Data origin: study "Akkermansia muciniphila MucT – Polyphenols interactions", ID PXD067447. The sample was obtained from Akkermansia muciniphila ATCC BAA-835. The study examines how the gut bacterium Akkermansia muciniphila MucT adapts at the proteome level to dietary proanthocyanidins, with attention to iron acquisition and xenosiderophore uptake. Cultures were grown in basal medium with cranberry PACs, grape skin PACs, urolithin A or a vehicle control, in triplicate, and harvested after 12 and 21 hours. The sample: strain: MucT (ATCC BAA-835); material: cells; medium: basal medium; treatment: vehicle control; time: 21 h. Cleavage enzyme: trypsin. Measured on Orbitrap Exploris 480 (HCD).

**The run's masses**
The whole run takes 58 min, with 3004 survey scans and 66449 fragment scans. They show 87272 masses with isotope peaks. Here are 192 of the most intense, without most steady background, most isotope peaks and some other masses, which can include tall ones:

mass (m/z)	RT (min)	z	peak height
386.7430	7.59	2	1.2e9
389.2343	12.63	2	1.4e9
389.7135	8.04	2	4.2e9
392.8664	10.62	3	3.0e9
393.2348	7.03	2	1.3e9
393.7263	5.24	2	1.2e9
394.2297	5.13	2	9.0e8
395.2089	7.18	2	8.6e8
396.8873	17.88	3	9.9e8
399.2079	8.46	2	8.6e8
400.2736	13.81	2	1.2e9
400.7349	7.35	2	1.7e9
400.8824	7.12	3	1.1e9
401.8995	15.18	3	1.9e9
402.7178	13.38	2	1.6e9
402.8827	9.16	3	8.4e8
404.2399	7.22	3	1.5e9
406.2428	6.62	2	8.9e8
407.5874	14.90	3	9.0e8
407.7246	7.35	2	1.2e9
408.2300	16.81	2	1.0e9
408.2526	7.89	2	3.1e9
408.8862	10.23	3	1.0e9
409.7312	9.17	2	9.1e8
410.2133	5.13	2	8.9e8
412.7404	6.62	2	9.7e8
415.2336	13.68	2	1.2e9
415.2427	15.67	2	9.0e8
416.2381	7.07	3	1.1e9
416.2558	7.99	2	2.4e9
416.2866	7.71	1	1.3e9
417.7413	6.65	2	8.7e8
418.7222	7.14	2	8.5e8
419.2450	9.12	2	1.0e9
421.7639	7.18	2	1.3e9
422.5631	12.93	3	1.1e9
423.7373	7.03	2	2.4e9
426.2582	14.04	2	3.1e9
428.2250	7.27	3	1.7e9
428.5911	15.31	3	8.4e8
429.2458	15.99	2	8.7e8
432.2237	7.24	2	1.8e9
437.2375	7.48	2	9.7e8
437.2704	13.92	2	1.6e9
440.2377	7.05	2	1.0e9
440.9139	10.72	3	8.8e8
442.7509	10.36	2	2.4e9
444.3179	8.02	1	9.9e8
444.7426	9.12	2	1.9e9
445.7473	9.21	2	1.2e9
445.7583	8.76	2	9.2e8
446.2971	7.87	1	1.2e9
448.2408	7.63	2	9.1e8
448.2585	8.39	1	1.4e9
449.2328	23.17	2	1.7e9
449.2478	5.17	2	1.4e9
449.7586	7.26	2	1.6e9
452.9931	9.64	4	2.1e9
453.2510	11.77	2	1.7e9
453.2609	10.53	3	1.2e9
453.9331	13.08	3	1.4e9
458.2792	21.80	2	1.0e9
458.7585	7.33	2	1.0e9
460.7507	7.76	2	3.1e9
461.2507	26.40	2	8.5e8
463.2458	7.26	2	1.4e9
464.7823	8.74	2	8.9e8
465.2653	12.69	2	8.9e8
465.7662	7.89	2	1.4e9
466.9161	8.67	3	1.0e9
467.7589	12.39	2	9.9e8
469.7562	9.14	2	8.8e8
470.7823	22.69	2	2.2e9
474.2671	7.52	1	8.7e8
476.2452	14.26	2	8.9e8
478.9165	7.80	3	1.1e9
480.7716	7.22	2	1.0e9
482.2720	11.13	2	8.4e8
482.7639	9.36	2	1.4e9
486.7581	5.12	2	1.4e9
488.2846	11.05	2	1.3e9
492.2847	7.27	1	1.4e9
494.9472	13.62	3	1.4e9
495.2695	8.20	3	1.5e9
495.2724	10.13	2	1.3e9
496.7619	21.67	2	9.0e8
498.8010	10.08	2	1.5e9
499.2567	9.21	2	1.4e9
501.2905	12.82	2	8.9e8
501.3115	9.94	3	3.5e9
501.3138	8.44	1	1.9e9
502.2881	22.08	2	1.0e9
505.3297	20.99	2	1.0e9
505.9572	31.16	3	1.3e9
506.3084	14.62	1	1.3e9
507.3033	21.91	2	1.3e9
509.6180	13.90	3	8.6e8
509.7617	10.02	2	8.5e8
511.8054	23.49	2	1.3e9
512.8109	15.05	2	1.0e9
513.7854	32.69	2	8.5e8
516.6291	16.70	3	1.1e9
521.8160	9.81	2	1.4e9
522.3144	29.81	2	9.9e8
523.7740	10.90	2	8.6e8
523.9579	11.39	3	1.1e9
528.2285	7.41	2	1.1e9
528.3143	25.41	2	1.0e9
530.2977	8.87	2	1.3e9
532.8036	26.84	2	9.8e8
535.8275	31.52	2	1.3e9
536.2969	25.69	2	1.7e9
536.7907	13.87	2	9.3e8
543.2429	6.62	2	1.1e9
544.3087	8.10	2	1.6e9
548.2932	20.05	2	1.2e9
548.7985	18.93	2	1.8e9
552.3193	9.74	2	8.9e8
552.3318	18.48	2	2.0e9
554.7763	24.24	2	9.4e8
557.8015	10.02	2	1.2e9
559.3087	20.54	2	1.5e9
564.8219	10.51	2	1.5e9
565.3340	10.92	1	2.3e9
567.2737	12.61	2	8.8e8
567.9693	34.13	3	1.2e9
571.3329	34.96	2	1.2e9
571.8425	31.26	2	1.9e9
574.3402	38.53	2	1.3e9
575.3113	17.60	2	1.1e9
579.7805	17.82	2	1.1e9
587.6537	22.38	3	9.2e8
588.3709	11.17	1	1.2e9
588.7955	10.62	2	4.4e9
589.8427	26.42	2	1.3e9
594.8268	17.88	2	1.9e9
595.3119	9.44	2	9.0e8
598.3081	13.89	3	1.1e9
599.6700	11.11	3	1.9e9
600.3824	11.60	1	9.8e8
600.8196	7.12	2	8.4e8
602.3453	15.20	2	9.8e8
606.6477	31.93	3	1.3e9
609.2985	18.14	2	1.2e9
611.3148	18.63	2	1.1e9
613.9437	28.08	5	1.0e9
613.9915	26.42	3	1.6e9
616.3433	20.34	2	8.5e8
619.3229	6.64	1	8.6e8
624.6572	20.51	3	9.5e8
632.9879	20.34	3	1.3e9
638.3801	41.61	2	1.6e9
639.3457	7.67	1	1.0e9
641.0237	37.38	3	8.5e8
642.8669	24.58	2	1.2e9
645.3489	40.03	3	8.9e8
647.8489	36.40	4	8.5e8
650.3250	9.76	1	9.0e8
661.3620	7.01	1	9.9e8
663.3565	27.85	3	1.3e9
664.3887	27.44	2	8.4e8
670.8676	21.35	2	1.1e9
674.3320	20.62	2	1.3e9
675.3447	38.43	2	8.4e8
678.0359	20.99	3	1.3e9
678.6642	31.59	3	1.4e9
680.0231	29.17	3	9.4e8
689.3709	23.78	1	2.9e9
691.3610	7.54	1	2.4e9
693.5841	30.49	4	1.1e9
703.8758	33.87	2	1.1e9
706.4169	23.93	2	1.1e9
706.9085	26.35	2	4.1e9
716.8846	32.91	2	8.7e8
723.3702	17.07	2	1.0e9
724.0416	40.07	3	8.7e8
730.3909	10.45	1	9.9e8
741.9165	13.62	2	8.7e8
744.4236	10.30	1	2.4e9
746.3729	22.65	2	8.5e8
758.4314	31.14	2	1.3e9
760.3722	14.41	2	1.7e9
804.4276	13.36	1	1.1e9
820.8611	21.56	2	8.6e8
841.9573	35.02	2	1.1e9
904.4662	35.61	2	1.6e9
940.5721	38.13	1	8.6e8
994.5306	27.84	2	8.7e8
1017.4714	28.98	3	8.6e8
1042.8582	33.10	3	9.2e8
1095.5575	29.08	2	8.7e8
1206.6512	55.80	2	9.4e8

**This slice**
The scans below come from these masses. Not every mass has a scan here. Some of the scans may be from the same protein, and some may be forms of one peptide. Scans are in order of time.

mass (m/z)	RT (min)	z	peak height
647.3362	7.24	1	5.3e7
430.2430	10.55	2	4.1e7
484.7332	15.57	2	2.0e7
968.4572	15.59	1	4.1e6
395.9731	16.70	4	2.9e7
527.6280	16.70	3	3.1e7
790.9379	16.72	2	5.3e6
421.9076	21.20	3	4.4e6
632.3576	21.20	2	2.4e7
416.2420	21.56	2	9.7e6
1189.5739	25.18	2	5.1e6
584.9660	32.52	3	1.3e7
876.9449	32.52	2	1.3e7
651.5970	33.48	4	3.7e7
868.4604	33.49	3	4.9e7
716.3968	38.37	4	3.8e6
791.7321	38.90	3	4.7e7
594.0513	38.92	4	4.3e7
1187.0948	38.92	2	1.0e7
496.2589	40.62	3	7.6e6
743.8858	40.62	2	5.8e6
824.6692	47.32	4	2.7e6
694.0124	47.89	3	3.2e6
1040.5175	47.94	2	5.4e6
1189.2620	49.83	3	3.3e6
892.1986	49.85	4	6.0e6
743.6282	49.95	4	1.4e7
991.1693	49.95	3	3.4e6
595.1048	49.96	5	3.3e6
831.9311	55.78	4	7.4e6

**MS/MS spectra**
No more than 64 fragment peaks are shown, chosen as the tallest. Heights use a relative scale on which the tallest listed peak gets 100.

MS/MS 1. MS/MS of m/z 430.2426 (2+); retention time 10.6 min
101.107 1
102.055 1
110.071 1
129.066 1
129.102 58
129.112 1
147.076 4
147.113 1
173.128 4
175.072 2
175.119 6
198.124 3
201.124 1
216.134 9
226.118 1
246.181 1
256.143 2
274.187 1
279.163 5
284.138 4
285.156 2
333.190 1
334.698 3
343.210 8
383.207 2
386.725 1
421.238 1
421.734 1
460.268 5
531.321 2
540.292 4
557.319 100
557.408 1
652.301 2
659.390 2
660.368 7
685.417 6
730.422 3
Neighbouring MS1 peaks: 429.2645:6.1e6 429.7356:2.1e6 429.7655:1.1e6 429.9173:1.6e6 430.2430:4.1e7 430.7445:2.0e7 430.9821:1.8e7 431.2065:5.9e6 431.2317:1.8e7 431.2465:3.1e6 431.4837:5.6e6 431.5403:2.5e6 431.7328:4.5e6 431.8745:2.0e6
Best hit: SSKPWVR (very strong)
From: Fibronectin type-III domain-containing protein (Amuc_1593, B2ULM6)
Assignments: 101.107 is imm(K), 129.112 is imm(R), 147.076 is a2, 175.072 is b2, 175.119 is y1, 198.124 is SK-H2O internal, 216.134 is SK internal, 256.143 is PW-CO internal, 274.187 is y2, 279.163 is y4^2, 284.138 is PW internal, 285.156 is b3-H2O, 334.698 is y5-NH3^2, 343.210 is y5^2, 383.207 is PWV internal, 386.725 is y6^2, 421.238 is precursor-H2O^2, 421.734 is precursor-NH3^2, 460.268 is y3, 540.292 is y4-NH3, 557.319 is y4, 685.417 is y5

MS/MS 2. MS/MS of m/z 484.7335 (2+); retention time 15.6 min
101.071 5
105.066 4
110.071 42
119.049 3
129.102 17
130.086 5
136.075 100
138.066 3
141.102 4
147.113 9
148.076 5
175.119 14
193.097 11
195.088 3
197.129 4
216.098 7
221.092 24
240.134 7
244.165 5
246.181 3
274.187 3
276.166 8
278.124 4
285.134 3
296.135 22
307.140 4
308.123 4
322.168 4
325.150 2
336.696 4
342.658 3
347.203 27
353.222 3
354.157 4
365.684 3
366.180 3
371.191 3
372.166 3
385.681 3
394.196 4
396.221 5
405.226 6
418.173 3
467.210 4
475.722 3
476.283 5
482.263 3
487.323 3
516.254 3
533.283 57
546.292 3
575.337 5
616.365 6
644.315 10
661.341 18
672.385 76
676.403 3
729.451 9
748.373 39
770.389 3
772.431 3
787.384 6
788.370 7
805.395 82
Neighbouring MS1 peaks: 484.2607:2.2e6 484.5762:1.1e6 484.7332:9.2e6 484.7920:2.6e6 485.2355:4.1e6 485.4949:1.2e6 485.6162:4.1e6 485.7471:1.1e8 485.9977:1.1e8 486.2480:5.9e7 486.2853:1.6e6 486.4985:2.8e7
Best hit: YGSQWATR (very strong)
From: Fibronectin type-III domain-containing protein (Amuc_1593, B2ULM6)
Assignments: 101.071 is imm(Q), 136.075 is imm(Y), 175.119 is y1, 193.097 is a2, 216.098 is SQ internal, 221.092 is b2, 276.166 is y2, 308.123 is b3, 322.168 is y5-H2O^2, 347.203 is y3, 365.684 is y6-H2O^2, 366.180 is y6-NH3^2, 394.196 is y7-H2O^2, 418.173 is b4-H2O, 475.722 is precursor-H2O^2, 516.254 is y4-NH3, 533.283 is y4, 644.315 is y5-NH3, 661.341 is y5, 748.373 is y6, 787.384 is y7-H2O, 788.370 is y7-NH3, 805.395 is y7

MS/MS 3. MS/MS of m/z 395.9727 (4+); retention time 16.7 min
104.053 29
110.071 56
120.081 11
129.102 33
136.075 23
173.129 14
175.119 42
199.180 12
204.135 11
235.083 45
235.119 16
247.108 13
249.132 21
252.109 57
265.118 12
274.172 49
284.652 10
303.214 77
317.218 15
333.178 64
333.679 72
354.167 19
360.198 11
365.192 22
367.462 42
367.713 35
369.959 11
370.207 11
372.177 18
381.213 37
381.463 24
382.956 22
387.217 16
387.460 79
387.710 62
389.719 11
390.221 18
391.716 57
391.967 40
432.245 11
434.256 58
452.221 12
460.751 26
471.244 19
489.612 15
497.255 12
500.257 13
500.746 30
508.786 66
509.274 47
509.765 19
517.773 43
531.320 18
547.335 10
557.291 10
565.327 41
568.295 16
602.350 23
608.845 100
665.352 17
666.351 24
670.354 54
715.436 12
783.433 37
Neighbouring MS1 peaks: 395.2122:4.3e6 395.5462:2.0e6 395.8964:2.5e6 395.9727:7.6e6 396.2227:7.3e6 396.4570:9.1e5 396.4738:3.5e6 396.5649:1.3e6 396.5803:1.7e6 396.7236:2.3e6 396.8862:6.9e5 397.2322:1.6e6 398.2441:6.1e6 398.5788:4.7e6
Best hit: NHISLTRPDLMKR (very strong)
From: Fibronectin type-III domain-containing protein (Amuc_1593, B2ULM6)
Assignments: 104.053 is imm(M), 110.071 is imm(H), 175.119 is y1, 235.083 is b2-NH3, 252.109 is b2, 274.172 is y4^2, 303.214 is y2, 333.679 is b6^2, 365.192 is b3, 367.462 is y12^4, 367.713 is y12^4 isotope, 391.716 is precursor-NH3^4, 391.967 is precursor-NH3^4 isotope, 434.256 is y3, 452.221 is b4, 489.612 is y12^3, 508.786 is y8^2, 517.773 is b9^2, 547.335 is y4, 565.327 is y9^2, 608.845 is y10^2, 666.351 is b6

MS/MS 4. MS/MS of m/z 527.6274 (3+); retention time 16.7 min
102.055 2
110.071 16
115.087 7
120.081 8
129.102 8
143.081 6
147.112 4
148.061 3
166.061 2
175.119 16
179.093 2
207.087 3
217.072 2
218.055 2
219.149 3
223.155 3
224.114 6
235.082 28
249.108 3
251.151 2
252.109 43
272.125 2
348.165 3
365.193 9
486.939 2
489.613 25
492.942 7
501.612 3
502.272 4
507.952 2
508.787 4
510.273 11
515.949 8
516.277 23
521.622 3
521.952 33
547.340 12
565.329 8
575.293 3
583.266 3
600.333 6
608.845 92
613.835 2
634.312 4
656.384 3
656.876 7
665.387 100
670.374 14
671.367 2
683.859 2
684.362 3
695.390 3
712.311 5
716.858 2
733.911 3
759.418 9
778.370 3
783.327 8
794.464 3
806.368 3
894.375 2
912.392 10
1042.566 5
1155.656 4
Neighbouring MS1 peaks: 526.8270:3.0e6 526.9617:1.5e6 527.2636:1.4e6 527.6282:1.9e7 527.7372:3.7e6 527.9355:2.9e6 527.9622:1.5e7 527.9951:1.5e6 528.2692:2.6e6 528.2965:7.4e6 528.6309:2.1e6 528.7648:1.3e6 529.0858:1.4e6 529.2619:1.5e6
Same neutral mass as scan 3, at another charge and at about the same time. Shared peaks include that scan's b2, b3, y1, y4, y8^2, y9^2, y10^2 and y12^3.
Best hit: NHISLTRPDLMKR (very strong)
From: Fibronectin type-III domain-containing protein (Amuc_1593, B2ULM6)
Assignments: 110.071 is imm(H), 175.119 is y1, 223.155 is HI-CO internal, 224.114 is a2, 235.082 is b2-NH3, 251.151 is HI internal, 252.109 is b2, 348.165 is b3-NH3, 365.193 is b3, 489.613 is y12^3, 508.787 is y8^2, 521.622 is precursor-H2O^3, 521.952 is precursor-NH3^3, 547.340 is y4, 565.329 is y9^2, 600.333 is y10-NH3^2, 608.845 is y10^2, 656.384 is y11-H2O^2, 656.876 is y11-NH3^2, 665.387 is y11^2, 733.911 is y12^2, 759.418 is y6

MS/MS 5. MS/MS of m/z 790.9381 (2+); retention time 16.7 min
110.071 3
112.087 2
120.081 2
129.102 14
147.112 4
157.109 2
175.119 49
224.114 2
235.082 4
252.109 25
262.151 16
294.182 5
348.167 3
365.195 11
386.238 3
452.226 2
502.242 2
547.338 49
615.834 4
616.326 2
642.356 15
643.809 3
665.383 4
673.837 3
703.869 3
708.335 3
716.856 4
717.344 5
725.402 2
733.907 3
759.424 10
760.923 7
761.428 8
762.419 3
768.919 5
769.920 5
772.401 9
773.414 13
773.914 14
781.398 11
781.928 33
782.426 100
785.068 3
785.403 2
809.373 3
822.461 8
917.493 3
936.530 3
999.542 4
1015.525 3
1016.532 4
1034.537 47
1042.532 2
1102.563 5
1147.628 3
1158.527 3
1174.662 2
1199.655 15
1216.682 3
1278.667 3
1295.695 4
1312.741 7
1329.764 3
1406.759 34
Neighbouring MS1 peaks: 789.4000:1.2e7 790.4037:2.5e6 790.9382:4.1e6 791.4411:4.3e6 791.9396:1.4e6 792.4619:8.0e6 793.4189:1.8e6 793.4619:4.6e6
The same neutral mass as scan 3, at another charge and at about the same time. Recurring here: that scan's b2, b3, b4, y1 and y4.
Best hit: NHISLTRPDLMKR (very strong)
From: Fibronectin type-III domain-containing protein (Amuc_1593, B2ULM6)
Assignments: 110.071 is imm(H), 112.087 is imm(R-NH3), 157.109 is y1-H2O, 175.119 is y1, 224.114 is a2, 235.082 is b2-NH3, 252.109 is b2, 348.167 is b3-NH3, 365.195 is b3, 452.226 is b4, 547.338 is y4, 665.383 is y11^2, 725.402 is y12-NH3^2, 733.907 is y12^2, 759.424 is y6, 781.928 is precursor-H2O^2, 782.426 is precursor-NH3^2, 822.461 is b7, 999.542 is y8-NH3, 1016.532 is b9-H2O, 1034.537 is b9, 1147.628 is b10, 1199.655 is y10-NH3, 1216.682 is y10, 1278.667 is b11, 1312.741 is y11-NH3, 1329.764 is y11, 1406.759 is b12

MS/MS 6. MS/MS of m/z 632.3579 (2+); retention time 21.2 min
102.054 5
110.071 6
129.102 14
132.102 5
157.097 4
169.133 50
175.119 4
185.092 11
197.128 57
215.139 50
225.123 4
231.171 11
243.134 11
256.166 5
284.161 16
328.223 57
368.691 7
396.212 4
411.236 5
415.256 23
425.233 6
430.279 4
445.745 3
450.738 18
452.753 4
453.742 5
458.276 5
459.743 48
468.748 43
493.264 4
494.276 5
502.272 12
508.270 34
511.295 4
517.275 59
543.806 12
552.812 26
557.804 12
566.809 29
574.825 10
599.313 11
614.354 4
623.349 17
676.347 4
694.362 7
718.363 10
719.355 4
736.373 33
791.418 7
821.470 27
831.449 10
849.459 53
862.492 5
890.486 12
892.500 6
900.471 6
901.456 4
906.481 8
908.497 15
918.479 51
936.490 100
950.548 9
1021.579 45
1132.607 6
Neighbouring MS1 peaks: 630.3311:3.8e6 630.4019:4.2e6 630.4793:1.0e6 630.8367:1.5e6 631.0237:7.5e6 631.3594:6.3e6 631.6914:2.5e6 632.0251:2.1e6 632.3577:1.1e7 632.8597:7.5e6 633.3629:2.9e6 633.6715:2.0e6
Best hit: EIAERHISPVI (very strong)
From: Threonine--tRNA ligase (thrS, B2UMJ4)
Assignments: 102.054 is a1, 110.071 is imm(H), 132.102 is y1, 157.097 is SP-CO internal, 169.133 is PV-CO internal, 185.092 is SP internal, 197.128 is PV internal, 215.139 is a2, 225.123 is b2-H2O, 231.171 is y2, 243.134 is b2, 284.161 is SPV internal, 328.223 is y3, 368.691 is b6^2, 415.256 is y4, 425.233 is b7^2, 459.743 is b8-H2O^2, 468.748 is b8^2, 508.270 is b9-H2O^2, 511.295 is y9^2, 517.275 is b9^2, 557.804 is b10-H2O^2, 566.809 is b10^2, 599.313 is b5, 623.349 is precursor-H2O^2, 718.363 is b6-H2O, 736.373 is b6, 831.449 is b7-H2O, 849.459 is b7, 908.497 is a8, 918.479 is b8-H2O, 936.490 is b8, 950.548 is y8, 1021.579 is y9, 1132.607 is b10

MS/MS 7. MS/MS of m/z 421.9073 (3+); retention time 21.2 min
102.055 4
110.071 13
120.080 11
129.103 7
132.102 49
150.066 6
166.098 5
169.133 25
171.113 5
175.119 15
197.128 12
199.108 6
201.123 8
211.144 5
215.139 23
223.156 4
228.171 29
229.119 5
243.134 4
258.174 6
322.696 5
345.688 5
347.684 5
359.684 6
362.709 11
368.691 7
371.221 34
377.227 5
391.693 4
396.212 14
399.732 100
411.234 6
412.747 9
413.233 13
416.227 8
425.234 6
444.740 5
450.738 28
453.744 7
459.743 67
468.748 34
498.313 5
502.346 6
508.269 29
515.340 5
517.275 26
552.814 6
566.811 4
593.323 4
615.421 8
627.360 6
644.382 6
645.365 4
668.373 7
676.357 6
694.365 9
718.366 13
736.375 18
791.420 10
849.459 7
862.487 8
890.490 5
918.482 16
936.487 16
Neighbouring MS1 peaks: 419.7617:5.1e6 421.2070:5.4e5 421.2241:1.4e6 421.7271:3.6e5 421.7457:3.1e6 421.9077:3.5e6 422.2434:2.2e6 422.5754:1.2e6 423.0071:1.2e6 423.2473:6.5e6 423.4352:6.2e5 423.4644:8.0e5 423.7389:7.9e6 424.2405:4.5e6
The same neutral mass as scan 6, in a different charge state and at about the same time. The peaks in common include scan 6's b6^2, b7, b7^2, b8, b8^2, b9^2, b10^2 and y1.
Best hit: EIAERHISPVI (very strong)
From: Threonine--tRNA ligase (thrS, B2UMJ4)
Assignments: 102.055 is a1, 110.071 is imm(H), 132.102 is y1, 169.133 is PV-CO internal, 197.128 is PV internal, 201.123 is IS internal, 215.139 is a2, 243.134 is b2, 359.684 is b6-H2O^2, 368.691 is b6^2, 416.227 is precursor-NH3^3, 425.234 is b7^2, 459.743 is b8-H2O^2, 468.748 is b8^2, 508.269 is b9-H2O^2, 517.275 is b9^2, 566.811 is b10^2, 718.366 is b6-H2O, 736.375 is b6, 849.459 is b7, 918.482 is b8-H2O, 936.487 is b8

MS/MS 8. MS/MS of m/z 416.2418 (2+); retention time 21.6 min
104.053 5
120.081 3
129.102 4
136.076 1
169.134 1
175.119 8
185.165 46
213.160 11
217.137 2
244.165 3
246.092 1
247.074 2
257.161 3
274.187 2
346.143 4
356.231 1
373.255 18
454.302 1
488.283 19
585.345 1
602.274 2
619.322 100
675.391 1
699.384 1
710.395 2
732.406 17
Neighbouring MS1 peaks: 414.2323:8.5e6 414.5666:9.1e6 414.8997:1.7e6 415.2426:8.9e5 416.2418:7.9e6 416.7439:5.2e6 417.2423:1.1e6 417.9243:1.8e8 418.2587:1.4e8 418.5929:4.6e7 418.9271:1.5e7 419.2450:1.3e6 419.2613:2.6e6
Best hit: VIMDVVR (very strong)
From: Fibronectin type-III domain-containing protein (Amuc_1593, B2ULM6)
Assignments: 104.053 is imm(M), 175.119 is y1, 185.165 is a2, 213.160 is b2, 247.074 is MD internal, 257.161 is y2-NH3, 274.187 is y2, 346.143 is MDV internal, 356.231 is y3-NH3, 373.255 is y3, 488.283 is y4, 619.322 is y5, 732.406 is y6

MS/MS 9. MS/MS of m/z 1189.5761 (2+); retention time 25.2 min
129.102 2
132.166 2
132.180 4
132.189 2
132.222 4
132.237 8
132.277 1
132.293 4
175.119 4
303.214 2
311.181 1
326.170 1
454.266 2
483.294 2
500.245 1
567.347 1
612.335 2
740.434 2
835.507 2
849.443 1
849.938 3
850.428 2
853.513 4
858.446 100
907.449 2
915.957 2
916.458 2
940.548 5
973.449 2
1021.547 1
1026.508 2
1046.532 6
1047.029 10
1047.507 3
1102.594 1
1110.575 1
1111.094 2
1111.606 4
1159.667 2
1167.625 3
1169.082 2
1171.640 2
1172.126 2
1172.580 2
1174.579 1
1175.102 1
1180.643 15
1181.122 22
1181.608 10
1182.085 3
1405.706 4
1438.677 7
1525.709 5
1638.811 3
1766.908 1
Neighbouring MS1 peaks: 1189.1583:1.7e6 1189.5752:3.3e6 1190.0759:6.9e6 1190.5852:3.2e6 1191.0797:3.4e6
Best hit: IMSSEDPGRPASEIAAQVNYSR (weak)
From: Fibronectin type-III domain-containing protein (Amuc_1593, B2ULM6), if the peptide is right
Assignments: 175.119 is y1, 311.181 is PGR internal, 849.443 is y16-H2O^2, 849.938 is y16-NH3^2, 858.446 is y16^2, 907.449 is y17-NH3^2, 915.957 is y17^2, 916.458 is y17^2 isotope, 973.449 is b9, 1021.547 is y9, 1405.706 is y13

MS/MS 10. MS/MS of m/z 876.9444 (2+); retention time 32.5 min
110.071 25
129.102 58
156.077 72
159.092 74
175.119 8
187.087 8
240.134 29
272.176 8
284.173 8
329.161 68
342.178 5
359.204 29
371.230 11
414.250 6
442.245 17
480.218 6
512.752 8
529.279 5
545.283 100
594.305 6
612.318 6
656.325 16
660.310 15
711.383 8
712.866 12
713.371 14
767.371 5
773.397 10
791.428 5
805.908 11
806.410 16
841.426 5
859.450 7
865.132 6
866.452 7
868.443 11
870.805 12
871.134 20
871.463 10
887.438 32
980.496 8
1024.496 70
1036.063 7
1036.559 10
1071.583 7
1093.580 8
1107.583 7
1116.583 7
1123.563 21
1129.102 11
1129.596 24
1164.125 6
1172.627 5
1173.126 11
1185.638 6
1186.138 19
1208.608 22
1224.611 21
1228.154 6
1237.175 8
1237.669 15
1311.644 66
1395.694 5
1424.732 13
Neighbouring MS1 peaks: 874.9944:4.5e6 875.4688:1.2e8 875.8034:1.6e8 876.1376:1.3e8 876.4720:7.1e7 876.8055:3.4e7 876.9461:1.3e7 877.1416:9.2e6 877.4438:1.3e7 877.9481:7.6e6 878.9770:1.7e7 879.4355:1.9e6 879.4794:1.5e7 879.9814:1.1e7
Best hit: AAWISTVHNIDWPSR (very strong)
From: Fibronectin type-III domain-containing protein (Amuc_1593, B2ULM6)
Assignments: 110.071 is imm(H), 159.092 is imm(W), 175.119 is y1, 329.161 is b3, 342.178 is y3-NH3, 359.204 is y3, 414.250 is a4, 442.245 is b4, 480.218 is HNID internal, 512.752 is y8^2, 529.279 is b5, 545.283 is y4, 612.318 is b6-H2O, 656.325 is y11^2, 660.310 is y5, 711.383 is b7-H2O, 712.866 is y12^2, 713.371 is y12^2 isotope, 773.397 is y6, 805.908 is y13^2, 806.410 is y13^2 isotope, 841.426 is y14^2, 866.452 is b8, 887.438 is y7, 980.496 is b9, 1024.496 is y8, 1093.580 is b10, 1123.563 is y9, 1208.608 is b11, 1224.611 is y10, 1311.644 is y11, 1424.732 is y12

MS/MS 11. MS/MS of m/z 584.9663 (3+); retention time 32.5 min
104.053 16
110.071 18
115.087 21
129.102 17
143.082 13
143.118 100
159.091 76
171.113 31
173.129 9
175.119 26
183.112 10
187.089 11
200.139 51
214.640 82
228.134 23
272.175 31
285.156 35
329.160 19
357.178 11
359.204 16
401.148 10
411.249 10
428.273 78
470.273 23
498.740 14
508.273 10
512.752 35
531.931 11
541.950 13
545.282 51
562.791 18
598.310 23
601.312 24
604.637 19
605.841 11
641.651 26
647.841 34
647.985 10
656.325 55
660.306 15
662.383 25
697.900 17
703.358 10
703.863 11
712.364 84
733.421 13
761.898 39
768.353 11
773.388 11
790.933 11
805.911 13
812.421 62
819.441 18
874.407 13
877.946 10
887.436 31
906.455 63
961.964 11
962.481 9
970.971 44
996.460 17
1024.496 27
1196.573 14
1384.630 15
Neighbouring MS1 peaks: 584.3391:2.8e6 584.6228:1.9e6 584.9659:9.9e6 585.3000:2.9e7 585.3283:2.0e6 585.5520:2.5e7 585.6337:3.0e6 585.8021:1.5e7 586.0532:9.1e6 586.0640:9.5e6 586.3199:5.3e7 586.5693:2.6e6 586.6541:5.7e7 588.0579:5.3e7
Same neutral mass as scan 10, at another charge and at about the same time. Shared peaks include scan 10's y4, y5, y6, y7, y8, y8^2, y11^2 and y13^2.
Best hit: AAWISTVHNIDWPSR (very strong)
From: Fibronectin type-III domain-containing protein (Amuc_1593, B2ULM6)
Assignments: 110.071 is imm(H), 115.087 is a2, 143.082 is b2, 159.091 is imm(W), 175.119 is y1, 329.160 is b3, 359.204 is y3, 512.752 is y8^2, 545.282 is y4, 656.325 is y11^2, 660.306 is y5, 703.863 is y12-H2O^2, 773.388 is y6, 805.911 is y13^2, 887.436 is y7, 962.481 is b9-H2O, 1024.496 is y8

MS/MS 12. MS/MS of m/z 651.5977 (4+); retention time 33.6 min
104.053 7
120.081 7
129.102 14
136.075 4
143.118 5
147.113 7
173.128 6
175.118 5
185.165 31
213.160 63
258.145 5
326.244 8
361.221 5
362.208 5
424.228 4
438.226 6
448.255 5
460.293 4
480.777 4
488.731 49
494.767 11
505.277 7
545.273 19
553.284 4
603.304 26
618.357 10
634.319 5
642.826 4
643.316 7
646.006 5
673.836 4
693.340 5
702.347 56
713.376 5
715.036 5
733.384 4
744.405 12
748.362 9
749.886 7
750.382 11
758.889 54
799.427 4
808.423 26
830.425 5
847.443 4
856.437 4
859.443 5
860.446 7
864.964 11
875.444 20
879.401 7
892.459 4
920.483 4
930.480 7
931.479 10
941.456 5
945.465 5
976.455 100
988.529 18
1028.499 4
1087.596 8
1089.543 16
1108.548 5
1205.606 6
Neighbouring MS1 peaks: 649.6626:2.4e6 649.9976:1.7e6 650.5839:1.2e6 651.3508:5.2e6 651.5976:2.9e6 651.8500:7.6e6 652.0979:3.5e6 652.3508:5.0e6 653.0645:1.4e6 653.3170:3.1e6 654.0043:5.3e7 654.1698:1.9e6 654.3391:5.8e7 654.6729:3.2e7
Best hit: LDRVPYMLVLGQREAEDGTVSVR (very strong)
From: Threonine--tRNA ligase (thrS, B2UMJ4)
Assignments: 104.053 is imm(M), 136.075 is imm(Y), 175.118 is y1, 258.145 is GTV internal, 326.244 is LVL internal, 361.221 is y3, 438.226 is b7^2, 494.767 is b8^2, 618.357 is y6, 673.836 is y12^2, 693.340 is y13-H2O^2, 702.347 is y13^2, 733.384 is y7, 744.405 is b6, 749.886 is y14-H2O^2, 750.382 is y14-NH3^2, 758.889 is y14^2, 808.423 is y15^2, 847.443 is a7, 864.964 is y16^2, 875.444 is b7, 930.480 is y17^2, 988.529 is b8, 1087.596 is b9

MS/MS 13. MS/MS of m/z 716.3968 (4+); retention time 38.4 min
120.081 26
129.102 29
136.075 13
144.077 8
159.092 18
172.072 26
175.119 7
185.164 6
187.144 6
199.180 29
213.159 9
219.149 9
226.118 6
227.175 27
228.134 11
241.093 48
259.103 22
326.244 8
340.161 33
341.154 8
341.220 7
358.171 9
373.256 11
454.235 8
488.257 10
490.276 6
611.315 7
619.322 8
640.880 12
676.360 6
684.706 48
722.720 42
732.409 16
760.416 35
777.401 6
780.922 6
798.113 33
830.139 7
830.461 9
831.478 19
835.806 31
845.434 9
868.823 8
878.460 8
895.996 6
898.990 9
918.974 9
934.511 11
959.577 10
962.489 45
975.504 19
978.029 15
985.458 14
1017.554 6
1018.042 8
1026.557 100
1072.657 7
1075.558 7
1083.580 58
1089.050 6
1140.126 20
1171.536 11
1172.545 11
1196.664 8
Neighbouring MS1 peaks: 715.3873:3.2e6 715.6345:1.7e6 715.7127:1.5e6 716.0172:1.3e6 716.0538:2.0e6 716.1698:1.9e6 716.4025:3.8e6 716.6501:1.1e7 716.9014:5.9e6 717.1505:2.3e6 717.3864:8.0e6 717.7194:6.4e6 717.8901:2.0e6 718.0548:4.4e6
Compared with scan 8, the neutral mass is about 2031.09 Da heavier. Shared peaks include scan 8's y1, y3, y5 and y6.
Best hit: NGSVLLINPSASASRDHALKVIMDVVR (very strong)
From: Fibronectin type-III domain-containing protein (Amuc_1593, B2ULM6)
Assignments: 144.077 is a2, 172.072 is b2, 175.119 is y1, 185.164 is VL-CO internal, 199.180 is LL-CO internal, 213.159 is VL internal, 227.175 is LL internal, 228.134 is IN internal, 241.093 is b3-H2O, 259.103 is b3, 326.244 is VLL internal, 340.161 is b4-H2O, 341.220 is LIN internal, 358.171 is b4, 373.256 is y3, 454.235 is b5-NH3, 619.322 is y5, 640.880 is y11^2, 684.706 is y19^3, 722.720 is y20^3, 732.409 is y6, 760.416 is y21^3, 798.113 is y22^3, 831.478 is y7, 835.806 is y23^3, 868.823 is y24^3, 898.990 is y16^2, 934.511 is y17^2, 959.577 is y8, 978.029 is y18^2, 1017.554 is y19-H2O^2, 1018.042 is y19-NH3^2, 1026.557 is y19^2, 1072.657 is y9, 1083.580 is y20^2, 1140.126 is y21^2, 1196.664 is y22^2
Probable co-eluting peptide: TLDERTDPGWPTTWFAPR (3+), giving 490.276 is y4, 676.360 is y5, 777.401 is y6, 975.504 is y8, 985.458 is b9, 1171.536 is b10

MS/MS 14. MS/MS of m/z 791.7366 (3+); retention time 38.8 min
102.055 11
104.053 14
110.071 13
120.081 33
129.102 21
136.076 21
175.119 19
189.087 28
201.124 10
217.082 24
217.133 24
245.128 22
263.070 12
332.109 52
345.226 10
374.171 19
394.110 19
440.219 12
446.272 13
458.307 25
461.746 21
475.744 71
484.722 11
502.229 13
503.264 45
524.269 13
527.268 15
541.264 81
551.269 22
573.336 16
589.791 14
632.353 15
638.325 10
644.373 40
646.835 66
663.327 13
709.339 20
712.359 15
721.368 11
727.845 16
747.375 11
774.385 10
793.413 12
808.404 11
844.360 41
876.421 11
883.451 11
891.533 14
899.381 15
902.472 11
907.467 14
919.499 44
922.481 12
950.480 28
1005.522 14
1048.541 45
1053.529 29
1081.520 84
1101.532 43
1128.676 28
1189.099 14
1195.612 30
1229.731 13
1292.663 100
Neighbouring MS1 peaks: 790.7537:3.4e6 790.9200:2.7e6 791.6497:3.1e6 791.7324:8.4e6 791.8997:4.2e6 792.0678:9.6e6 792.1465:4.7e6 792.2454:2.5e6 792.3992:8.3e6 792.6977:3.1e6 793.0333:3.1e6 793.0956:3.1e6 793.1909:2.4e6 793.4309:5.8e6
Best hit: HRDKGDLGAMPFEQFADLVAR (strong)
From: Threonine--tRNA ligase (thrS, B2UMJ4)
Assignments: 102.055 is imm(E), 104.053 is imm(M), 110.071 is imm(H), 120.081 is imm(F), 175.119 is y1, 217.133 is PF-CO internal, 245.128 is PF internal, 345.226 is y3, 374.171 is PFE internal, 458.307 is y4, 475.744 is b9^2, 502.229 is PFEQ internal, 541.264 is b10^2, 573.336 is y5, 589.791 is b11^2, 638.325 is y11-NH3^2, 644.373 is y6, 646.835 is y11^2, 663.327 is b12^2, 709.339 is b6, 712.359 is y12^2, 727.845 is b13^2, 902.472 is y8-NH3, 919.499 is y8, 922.481 is a9, 950.480 is b9, 1048.541 is y9, 1053.529 is a10, 1081.520 is b10, 1195.612 is y10, 1292.663 is y11

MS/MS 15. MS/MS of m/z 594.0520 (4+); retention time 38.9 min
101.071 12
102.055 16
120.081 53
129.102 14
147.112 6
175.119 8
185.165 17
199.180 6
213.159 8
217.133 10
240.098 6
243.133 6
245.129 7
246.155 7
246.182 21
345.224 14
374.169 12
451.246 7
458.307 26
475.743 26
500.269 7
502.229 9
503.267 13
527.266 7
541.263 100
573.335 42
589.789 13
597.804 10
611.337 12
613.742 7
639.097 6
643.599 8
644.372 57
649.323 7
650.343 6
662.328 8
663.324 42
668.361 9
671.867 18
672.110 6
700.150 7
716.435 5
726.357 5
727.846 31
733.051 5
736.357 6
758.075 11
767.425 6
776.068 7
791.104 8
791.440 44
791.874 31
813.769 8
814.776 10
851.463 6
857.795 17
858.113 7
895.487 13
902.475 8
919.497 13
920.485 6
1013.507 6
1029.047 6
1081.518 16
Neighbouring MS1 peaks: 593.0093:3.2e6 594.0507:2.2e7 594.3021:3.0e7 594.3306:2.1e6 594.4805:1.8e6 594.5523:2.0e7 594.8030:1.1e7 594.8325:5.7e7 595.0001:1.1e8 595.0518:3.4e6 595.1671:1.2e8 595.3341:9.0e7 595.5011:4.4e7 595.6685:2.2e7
The same neutral mass as scan 14, at another charge and at about the same time. Recurring here: scan 14's b12^2, b13^2, y1, y3, y4, y5, y6 and y8.
Best hit: HRDKGDLGAMPFEQFADLVAR (very strong)
From: Threonine--tRNA ligase (thrS, B2UMJ4)
Assignments: 101.071 is imm(Q), 102.055 is imm(E), 120.081 is imm(F), 175.119 is y1, 185.165 is LV-CO internal, 213.159 is LV internal, 217.133 is PF-CO internal, 245.129 is PF internal, 246.155 is y2, 345.224 is y3, 374.169 is PFE internal, 451.246 is y8-H2O^2, 458.307 is y4, 475.743 is b9^2, 502.229 is PFEQ internal, 541.263 is b10^2, 573.335 is y5, 589.789 is b11^2, 644.372 is y6, 663.324 is b12^2, 727.846 is b13^2, 791.440 is y7, 791.874 is b14^2, 902.475 is y8-NH3, 919.497 is y8, 1081.518 is b10

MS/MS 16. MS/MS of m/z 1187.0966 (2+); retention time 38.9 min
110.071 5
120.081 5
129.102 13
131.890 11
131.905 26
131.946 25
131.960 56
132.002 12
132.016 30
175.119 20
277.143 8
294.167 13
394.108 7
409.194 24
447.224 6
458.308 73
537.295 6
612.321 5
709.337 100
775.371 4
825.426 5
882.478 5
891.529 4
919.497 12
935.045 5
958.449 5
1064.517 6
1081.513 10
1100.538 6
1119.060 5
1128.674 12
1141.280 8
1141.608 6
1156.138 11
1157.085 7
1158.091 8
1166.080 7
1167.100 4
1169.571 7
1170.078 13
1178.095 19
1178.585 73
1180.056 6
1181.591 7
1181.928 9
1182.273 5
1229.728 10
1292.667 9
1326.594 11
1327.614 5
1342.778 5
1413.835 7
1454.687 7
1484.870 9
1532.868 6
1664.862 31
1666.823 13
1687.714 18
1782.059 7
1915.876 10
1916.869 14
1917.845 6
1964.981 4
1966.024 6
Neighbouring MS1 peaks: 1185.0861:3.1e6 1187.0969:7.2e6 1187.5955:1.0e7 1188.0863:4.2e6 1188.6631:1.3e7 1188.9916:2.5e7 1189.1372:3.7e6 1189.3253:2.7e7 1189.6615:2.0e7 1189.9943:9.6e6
The same neutral mass as scan 15, at another charge and at about the same time. The peaks in common include scan 15's b10, y1, y4 and y8.
Best hit: HRDKGDLGAMPFEQFADLVAR (very strong)
From: Threonine--tRNA ligase (thrS, B2UMJ4)
Assignments: 110.071 is imm(H), 120.081 is imm(F), 175.119 is y1, 277.143 is b2-NH3, 294.167 is b2, 409.194 is b3, 447.224 is FADL internal, 458.308 is y4, 537.295 is b4, 709.337 is b6, 919.497 is y8, 958.449 is b17^2, 1064.517 is b19^2, 1081.513 is b10, 1178.095 is precursor-H2O^2, 1178.585 is b11, 1292.667 is y11, 1454.687 is b13, 1664.862 is y15, 1915.876 is b17, 1916.869 is b17 isotope, 1964.981 is y18

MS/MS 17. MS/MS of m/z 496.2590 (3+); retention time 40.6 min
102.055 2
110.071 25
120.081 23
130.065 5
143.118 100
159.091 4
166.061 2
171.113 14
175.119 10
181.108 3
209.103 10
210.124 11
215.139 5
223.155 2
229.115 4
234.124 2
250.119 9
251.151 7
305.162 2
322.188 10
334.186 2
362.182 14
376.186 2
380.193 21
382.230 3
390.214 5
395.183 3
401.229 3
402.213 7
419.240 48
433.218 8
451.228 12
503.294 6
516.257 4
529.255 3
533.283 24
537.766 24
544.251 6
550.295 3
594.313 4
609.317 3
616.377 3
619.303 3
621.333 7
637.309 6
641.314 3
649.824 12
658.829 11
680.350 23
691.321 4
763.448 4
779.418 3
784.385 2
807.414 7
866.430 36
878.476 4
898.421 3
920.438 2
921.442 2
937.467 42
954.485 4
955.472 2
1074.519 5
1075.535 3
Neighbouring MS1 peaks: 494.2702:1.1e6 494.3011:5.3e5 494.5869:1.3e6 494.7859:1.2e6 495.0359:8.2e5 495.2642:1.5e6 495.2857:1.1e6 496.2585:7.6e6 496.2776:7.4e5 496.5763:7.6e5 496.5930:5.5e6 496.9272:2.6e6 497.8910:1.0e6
Best hit: GIELHAWFNPFR (very strong)
From: Fibronectin type-III domain-containing protein (Amuc_1593, B2ULM6)
Assignments: 102.055 is imm(E), 110.071 is imm(H), 120.081 is imm(F), 143.118 is a2, 159.091 is imm(W), 171.113 is b2, 175.119 is y1, 181.108 is HA-CO internal, 209.103 is HA internal, 210.124 is y3^2, 223.155 is LH-CO internal, 251.151 is LH internal, 305.162 is y2-NH3, 322.188 is y2, 362.182 is ELH-H2O internal, 380.193 is ELH internal, 395.183 is HAW internal, 401.229 is y3-H2O, 402.213 is y3-NH3, 419.240 is y3, 451.228 is ELHA internal, 516.257 is y4-NH3, 529.255 is y8-NH3^2, 533.283 is y4, 537.766 is y8^2, 550.295 is b5, 594.313 is y9^2, 621.333 is b6, 649.824 is y10-H2O^2, 658.829 is y10^2, 680.350 is y5, 779.418 is a7, 807.414 is b7, 866.430 is y6, 920.438 is y7-NH3, 921.442 is y7-NH3 isotope, 937.467 is y7, 954.485 is b8, 1074.519 is y8

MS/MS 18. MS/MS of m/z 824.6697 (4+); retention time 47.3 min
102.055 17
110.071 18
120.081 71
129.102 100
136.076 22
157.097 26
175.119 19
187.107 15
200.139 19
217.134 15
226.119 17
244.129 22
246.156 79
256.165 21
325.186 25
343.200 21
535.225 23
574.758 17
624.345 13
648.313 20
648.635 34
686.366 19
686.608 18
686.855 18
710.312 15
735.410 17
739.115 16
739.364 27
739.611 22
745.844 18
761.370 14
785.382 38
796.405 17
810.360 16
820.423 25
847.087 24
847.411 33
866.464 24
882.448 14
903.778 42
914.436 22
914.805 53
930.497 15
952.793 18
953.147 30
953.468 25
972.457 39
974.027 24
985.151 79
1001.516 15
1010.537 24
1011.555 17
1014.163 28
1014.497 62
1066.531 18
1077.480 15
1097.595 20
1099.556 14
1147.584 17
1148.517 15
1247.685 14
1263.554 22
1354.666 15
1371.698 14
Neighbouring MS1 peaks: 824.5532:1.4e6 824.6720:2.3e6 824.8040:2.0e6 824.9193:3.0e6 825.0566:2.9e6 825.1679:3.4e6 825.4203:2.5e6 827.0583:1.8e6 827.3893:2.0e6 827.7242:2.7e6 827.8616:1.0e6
Best hit: VGVSPFGIWRPGVPGGIEAGVDAYEHLACDAR (strong)
From: Fibronectin type-III domain-containing protein (Amuc_1593, B2ULM6)
Assignments: 102.055 is imm(E), 110.071 is imm(H), 120.081 is imm(F), 129.102 is a2, 136.076 is imm(Y), 157.097 is b2, 175.119 is y1, 187.107 is VS internal, 226.119 is GVS-H2O internal, 244.129 is GVS internal, 246.156 is y2, 256.165 is b3, 325.186 is b4-H2O, 343.200 is b4, 535.225 is y5, 574.758 is y10^2, 648.313 is y6, 648.635 is y19^3, 710.312 is y13^2, 745.844 is y14^2, 785.382 is y7, 810.360 is y15^2, 903.778 is y26^3, 930.497 is b19-NH3^2, 952.793 is y27^3, 972.457 is y19^2, 985.151 is y28^3, 1014.163 is y29^3, 1014.497 is y29^3 isotope, 1077.480 is y9, 1148.517 is y10, 1263.554 is y11

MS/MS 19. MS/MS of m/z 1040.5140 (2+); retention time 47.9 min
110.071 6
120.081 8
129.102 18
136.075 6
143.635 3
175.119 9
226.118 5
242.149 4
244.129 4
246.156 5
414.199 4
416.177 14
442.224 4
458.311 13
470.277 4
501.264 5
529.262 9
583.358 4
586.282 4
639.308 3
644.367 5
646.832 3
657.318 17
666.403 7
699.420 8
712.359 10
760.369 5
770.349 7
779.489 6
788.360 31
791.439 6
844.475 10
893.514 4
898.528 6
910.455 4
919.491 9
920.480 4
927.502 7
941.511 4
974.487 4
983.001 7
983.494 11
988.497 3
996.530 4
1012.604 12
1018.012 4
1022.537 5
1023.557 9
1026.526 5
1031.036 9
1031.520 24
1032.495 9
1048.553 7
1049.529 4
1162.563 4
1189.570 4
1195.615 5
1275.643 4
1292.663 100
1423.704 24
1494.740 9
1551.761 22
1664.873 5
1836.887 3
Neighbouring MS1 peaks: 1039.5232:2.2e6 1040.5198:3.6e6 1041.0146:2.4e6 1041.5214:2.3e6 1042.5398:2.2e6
Compared with scan 16, the neutral mass is about 293.17 Da lighter. Shared peaks include that scan's y1, y4, y8 and y11. Shifted by that mass: scan 16's b4 to 244.129 (b2 here), b6 to 416.177 (b4 here), b10 to 788.360 (b8 here).
Best hit: DKGDLGAMPFEQFADLVAR (very strong)
From: Threonine--tRNA ligase (thrS, B2UMJ4)
Assignments: 120.081 is imm(F), 175.119 is y1, 226.118 is b2-H2O, 242.149 is LGA internal, 244.129 is b2, 246.156 is y2, 416.177 is b4, 458.311 is y4, 501.264 is a5, 529.262 is b5, 586.282 is b6, 639.308 is b7-H2O, 644.367 is y6, 646.832 is y11^2, 657.318 is b7, 712.359 is y12^2, 760.369 is a8, 770.349 is b8-H2O, 788.360 is b8, 791.439 is y7, 919.491 is y8, 974.487 is y18-NH3^2, 983.001 is y18^2, 983.494 is y18^2 isotope, 1031.520 is precursor-H2O^2, 1032.495 is b10, 1048.553 is y9, 1195.615 is y10, 1275.643 is y11-NH3, 1292.663 is y11, 1423.704 is y12, 1494.740 is y13, 1551.761 is y14, 1836.887 is y17

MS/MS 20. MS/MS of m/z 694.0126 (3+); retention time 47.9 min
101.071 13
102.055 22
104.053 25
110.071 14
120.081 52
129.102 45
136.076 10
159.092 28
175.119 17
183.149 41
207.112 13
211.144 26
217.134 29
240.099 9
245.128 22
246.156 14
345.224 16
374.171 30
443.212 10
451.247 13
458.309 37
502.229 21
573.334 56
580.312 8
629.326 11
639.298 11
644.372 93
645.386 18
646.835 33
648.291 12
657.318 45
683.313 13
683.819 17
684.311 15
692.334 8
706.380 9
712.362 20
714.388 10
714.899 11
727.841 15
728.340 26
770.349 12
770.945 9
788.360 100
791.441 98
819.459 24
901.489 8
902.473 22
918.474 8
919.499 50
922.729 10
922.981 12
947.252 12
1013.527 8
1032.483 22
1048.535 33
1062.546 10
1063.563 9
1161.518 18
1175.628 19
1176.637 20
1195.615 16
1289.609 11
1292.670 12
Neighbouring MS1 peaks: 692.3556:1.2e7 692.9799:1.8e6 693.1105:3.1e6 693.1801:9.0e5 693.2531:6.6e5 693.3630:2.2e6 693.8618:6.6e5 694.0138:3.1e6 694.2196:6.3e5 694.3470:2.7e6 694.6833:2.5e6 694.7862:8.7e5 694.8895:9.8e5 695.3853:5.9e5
Same neutral mass as scan 19, at another charge and at about the same time. Recurring here: scan 19's y6, y7, y8, y9, y10, y11, y11^2 and y12^2.
Best hit: DKGDLGAMPFEQFADLVAR (very strong)
From: Threonine--tRNA ligase (thrS, B2UMJ4)
Assignments: 101.071 is imm(Q), 102.055 is imm(E), 104.053 is imm(M), 120.081 is imm(F), 175.119 is y1, 217.134 is PF-CO internal, 245.128 is PF internal, 246.156 is y2, 345.224 is y3, 374.171 is PFE internal, 443.212 is b9^2, 451.247 is y8-H2O^2, 458.309 is y4, 502.229 is PFEQ internal, 573.334 is y5, 629.326 is a7, 644.372 is y6, 646.835 is y11^2, 657.318 is b7, 712.362 is y12^2, 770.349 is b8-H2O, 788.360 is b8, 791.441 is y7, 901.489 is y8-H2O, 902.473 is y8-NH3, 919.499 is y8, 1032.483 is b10, 1048.535 is y9, 1161.518 is b11, 1195.615 is y10, 1292.670 is y11

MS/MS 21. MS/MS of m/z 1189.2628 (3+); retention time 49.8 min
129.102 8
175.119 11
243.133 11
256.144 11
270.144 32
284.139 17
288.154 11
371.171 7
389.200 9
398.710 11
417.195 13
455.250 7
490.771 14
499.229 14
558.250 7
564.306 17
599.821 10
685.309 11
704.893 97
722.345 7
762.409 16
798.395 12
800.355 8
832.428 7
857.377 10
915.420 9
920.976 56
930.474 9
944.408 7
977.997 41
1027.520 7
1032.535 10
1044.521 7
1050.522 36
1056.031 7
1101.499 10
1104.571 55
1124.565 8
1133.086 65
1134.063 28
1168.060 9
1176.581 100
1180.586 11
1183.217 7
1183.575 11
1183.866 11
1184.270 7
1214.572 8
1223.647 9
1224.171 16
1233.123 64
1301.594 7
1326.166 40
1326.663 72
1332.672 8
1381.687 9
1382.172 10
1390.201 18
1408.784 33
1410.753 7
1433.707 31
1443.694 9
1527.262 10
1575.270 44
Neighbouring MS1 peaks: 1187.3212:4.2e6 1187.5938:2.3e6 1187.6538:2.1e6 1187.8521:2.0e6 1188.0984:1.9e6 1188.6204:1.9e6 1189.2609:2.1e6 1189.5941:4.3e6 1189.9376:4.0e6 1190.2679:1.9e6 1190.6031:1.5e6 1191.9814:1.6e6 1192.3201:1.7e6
Best hit: SSLEPWSQWLSGPGVNPGYDPLAFAIQEAHRR (very strong)
From: Fibronectin type-III domain-containing protein (Amuc_1593, B2ULM6)
Assignments: 175.119 is y1, 243.133 is LE internal, 256.144 is PW-CO internal, 270.144 is b3-H2O, 284.139 is PW internal, 288.154 is b3, 371.171 is PWS internal, 389.200 is a4, 398.710 is y6^2, 417.195 is b4, 455.250 is y7^2, 490.771 is y8^2, 499.229 is PWSQ internal, 564.306 is y9^2, 599.821 is y10^2, 685.309 is PWSQW internal, 704.893 is y12^2, 762.409 is y13^2, 915.420 is b8, 920.976 is y16^2, 977.997 is y17^2, 1027.520 is y18^2, 1056.031 is y19^2, 1101.499 is b9, 1104.571 is y20^2, 1124.565 is y21-NH3^2, 1133.086 is y21^2, 1168.060 is y22-NH3^2, 1176.581 is y22^2, 1183.575 is precursor-NH3^3, 1214.572 is b10, 1233.123 is y23^2, 1301.594 is b11, 1326.166 is y24^2, 1326.663 is y24^2 isotope, 1381.687 is y25-NH3^2, 1390.201 is y25^2, 1408.784 is y12, 1433.707 is y26^2, 1575.270 is y28^2

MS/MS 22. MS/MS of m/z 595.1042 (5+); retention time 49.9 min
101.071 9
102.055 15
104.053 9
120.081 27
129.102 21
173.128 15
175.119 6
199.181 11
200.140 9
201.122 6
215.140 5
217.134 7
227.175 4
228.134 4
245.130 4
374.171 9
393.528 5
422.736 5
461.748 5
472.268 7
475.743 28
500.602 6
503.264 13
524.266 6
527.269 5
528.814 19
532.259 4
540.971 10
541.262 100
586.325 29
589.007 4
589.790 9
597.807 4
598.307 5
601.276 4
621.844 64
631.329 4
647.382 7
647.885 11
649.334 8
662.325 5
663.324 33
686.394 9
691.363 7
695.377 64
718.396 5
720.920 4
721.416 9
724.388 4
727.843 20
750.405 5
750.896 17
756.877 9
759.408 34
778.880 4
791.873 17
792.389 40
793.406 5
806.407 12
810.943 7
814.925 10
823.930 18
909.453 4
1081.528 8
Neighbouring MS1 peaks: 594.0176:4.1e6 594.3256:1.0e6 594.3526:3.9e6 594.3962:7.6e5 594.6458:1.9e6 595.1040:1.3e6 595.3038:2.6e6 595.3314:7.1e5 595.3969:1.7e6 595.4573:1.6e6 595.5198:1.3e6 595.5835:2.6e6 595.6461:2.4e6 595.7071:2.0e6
Relative to scan 14, the neutral mass is about 598.30 Da heavier. Recurring here: that scan's b9^2, b10, b10^2, b11^2, b12^2, b13^2 and y1.
Best hit: HRDKGDLGAMPFEQFADLVAREIAER (very strong)
From: Threonine--tRNA ligase (thrS, B2UMJ4)
Assignments: 101.071 is imm(Q), 102.055 is imm(E), 104.053 is imm(M), 120.081 is imm(F), 175.119 is y1, 217.134 is PF-CO internal, 245.130 is PF internal, 374.171 is PFE internal, 393.528 is b11^3, 422.736 is y7^2, 472.268 is y8^2, 475.743 is b9^2, 528.814 is y9^2, 532.259 is b10-H2O^2, 541.262 is b10^2, 586.325 is y10^2, 589.790 is b11^2, 621.844 is y11^2, 663.324 is b12^2, 695.377 is y12^2, 727.843 is b13^2, 750.405 is y13-H2O^2, 750.896 is y13-NH3^2, 759.408 is y13^2, 791.873 is b14^2, 793.406 is y21^3, 814.925 is y14-H2O^2, 823.930 is y14^2, 1081.528 is b10

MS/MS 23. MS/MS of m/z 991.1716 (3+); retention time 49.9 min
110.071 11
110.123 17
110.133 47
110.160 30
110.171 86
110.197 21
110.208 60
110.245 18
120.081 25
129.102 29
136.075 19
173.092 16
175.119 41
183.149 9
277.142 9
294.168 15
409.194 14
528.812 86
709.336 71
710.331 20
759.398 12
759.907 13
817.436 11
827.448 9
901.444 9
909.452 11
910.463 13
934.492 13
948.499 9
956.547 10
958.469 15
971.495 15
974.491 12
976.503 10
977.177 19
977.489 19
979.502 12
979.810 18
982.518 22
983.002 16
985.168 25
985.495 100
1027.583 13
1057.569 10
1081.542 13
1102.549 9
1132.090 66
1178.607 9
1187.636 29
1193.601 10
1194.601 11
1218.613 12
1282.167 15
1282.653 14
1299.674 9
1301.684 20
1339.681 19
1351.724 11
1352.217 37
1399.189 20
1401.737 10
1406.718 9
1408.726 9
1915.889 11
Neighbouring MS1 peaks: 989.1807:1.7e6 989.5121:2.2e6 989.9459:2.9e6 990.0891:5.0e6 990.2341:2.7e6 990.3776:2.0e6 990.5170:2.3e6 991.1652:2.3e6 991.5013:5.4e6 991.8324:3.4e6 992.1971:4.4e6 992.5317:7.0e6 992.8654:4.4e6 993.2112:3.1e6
The same neutral mass as scan 22, in a different charge state and at about the same time. Shared peaks include that scan's b10, y1, y9^2 and y13^2.
Best hit: HRDKGDLGAMPFEQFADLVAREIAER (strong)
From: Threonine--tRNA ligase (thrS, B2UMJ4)
Assignments: 110.071 is imm(H), 120.081 is imm(F), 175.119 is y1, 277.142 is b2-NH3, 294.168 is b2, 409.194 is b3, 528.812 is y9^2, 709.336 is b6, 759.398 is y13^2, 827.448 is y7-NH3, 985.168 is precursor-H2O^3, 985.495 is precursor-NH3^3, 1081.542 is b10, 1132.090 is y20^2, 1282.167 is y23^2, 1339.681 is y24^2, 1399.189 is b25^2, 1408.726 is y25-H2O^2, 1915.889 is b17

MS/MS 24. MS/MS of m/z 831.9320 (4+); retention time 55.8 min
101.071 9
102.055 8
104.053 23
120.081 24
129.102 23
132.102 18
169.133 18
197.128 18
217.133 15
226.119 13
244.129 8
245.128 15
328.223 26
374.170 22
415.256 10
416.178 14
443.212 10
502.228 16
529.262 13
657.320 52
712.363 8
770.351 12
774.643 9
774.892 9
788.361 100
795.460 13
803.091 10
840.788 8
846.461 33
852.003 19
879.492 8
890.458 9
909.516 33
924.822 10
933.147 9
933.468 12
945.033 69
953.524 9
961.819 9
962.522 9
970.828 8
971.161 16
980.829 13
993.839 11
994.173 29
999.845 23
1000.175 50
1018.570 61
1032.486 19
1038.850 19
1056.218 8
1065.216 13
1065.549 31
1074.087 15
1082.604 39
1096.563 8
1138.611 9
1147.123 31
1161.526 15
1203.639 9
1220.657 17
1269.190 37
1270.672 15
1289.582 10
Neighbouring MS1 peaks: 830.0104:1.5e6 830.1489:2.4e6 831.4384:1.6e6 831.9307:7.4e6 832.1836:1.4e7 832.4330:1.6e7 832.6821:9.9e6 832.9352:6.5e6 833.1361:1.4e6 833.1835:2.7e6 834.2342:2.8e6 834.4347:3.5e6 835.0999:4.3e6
Compared with scan 20, this peptide measures about 1244.68 Da heavier. Shared peaks include that scan's b7, b8, b9^2, b10 and b11. Moved by the same mass, divided by the ion's charge: scan 20's y11^2 to 1269.190 (y22^2 here).
Best hit: DKGDLGAMPFEQFADLVAREIAERHISPVI (very strong)
From: Threonine--tRNA ligase (thrS, B2UMJ4)
Assignments: 101.071 is imm(Q), 102.055 is imm(E), 104.053 is imm(M), 120.081 is imm(F), 132.102 is y1, 169.133 is PV-CO internal, 197.128 is PV internal, 217.133 is PF-CO internal, 226.119 is b2-H2O, 244.129 is b2, 245.128 is PF internal, 328.223 is y3, 374.170 is PFE internal, 415.256 is y4, 416.178 is b4, 443.212 is b9^2, 502.228 is PFEQ internal, 529.262 is b5, 657.320 is b7, 770.351 is b8-H2O, 788.361 is b8, 795.460 is y14^2, 846.461 is y22^3, 852.003 is y15^2, 909.516 is y16^2, 945.033 is y17^2, 970.828 is b26^3, 971.161 is b26^3 isotope, 999.845 is b27^3, 1000.175 is b27^3 isotope, 1018.570 is y18^2, 1032.486 is b10, 1065.216 is b29^3, 1065.549 is b29^3 isotope, 1074.087 is y19-NH3^2, 1082.604 is y19^2, 1138.611 is y20-NH3^2, 1147.123 is y20^2, 1161.526 is b11, 1220.657 is y21^2, 1269.190 is y22^2, 1289.582 is b12

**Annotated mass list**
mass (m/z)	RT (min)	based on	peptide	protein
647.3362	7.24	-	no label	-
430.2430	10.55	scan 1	SSKPWVR	Fibronectin type-III domain-containing protein (B2ULM6)
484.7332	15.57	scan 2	YGSQWATR	Fibronectin type-III domain-containing protein (B2ULM6)
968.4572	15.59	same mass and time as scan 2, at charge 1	YGSQWATR	Fibronectin type-III domain-containing protein (B2ULM6)
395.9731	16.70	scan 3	NHISLTRPDLMKR	Fibronectin type-III domain-containing protein (B2ULM6)
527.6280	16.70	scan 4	NHISLTRPDLMKR	Fibronectin type-III domain-containing protein (B2ULM6)
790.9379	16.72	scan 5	NHISLTRPDLMKR	Fibronectin type-III domain-containing protein (B2ULM6)
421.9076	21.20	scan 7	EIAERHISPVI	thrS
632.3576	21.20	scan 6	EIAERHISPVI	thrS
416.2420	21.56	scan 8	VIMDVVR	Fibronectin type-III domain-containing protein (B2ULM6)
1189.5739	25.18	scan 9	IMSSEDPGRPASEIAAQVNYSR (uncertain)	Fibronectin type-III domain-containing protein (B2ULM6), if the peptide is right
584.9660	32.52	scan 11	AAWISTVHNIDWPSR	Fibronectin type-III domain-containing protein (B2ULM6)
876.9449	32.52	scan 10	AAWISTVHNIDWPSR	Fibronectin type-III domain-containing protein (B2ULM6)
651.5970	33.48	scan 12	LDRVPYMLVLGQREAEDGTVSVR	thrS
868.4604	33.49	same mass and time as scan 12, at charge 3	LDRVPYMLVLGQREAEDGTVSVR	thrS
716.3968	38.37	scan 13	NGSVLLINPSASASRDHALKVIMDVVR	Fibronectin type-III domain-containing protein (B2ULM6)
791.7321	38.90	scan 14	HRDKGDLGAMPFEQFADLVAR	thrS
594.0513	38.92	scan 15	HRDKGDLGAMPFEQFADLVAR	thrS
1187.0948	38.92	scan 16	HRDKGDLGAMPFEQFADLVAR	thrS
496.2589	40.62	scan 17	GIELHAWFNPFR	Fibronectin type-III domain-containing protein (B2ULM6)
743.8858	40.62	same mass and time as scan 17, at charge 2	GIELHAWFNPFR	Fibronectin type-III domain-containing protein (B2ULM6)
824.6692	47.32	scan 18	VGVSPFGIWRPGVPGGIEAGVDAYEHLACDAR	Fibronectin type-III domain-containing protein (B2ULM6)
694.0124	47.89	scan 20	DKGDLGAMPFEQFADLVAR	thrS
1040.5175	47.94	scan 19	DKGDLGAMPFEQFADLVAR	thrS
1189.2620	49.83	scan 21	SSLEPWSQWLSGPGVNPGYDPLAFAIQEAHRR	Fibronectin type-III domain-containing protein (B2ULM6)
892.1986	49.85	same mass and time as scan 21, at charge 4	SSLEPWSQWLSGPGVNPGYDPLAFAIQEAHRR	Fibronectin type-III domain-containing protein (B2ULM6)
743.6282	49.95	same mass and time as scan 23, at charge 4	HRDKGDLGAMPFEQFADLVAREIAER	thrS
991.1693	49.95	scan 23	HRDKGDLGAMPFEQFADLVAREIAER	thrS
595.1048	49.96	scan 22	HRDKGDLGAMPFEQFADLVAREIAER	thrS
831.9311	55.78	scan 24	DKGDLGAMPFEQFADLVAREIAERHISPVI	thrS

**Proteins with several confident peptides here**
- Scans 1, 2, 3, 4, 5, 8, 10, 11, 13, 17, 18 and 21: 9 peptides of Fibronectin type-III domain-containing protein (Amuc_1593, B2ULM6). These scans cover residues 40-54, 95-138, 150-189, 243-281 and 437-444 of its 486 residues. Scan 9 may belong here too.
- Scans 6, 7, 12, 14, 15, 16, 19, 20, 22, 23 and 24: 6 peptides of Threonine--tRNA ligase (thrS, B2UMJ4). These scans cover residues 576-630 of its 630 residues.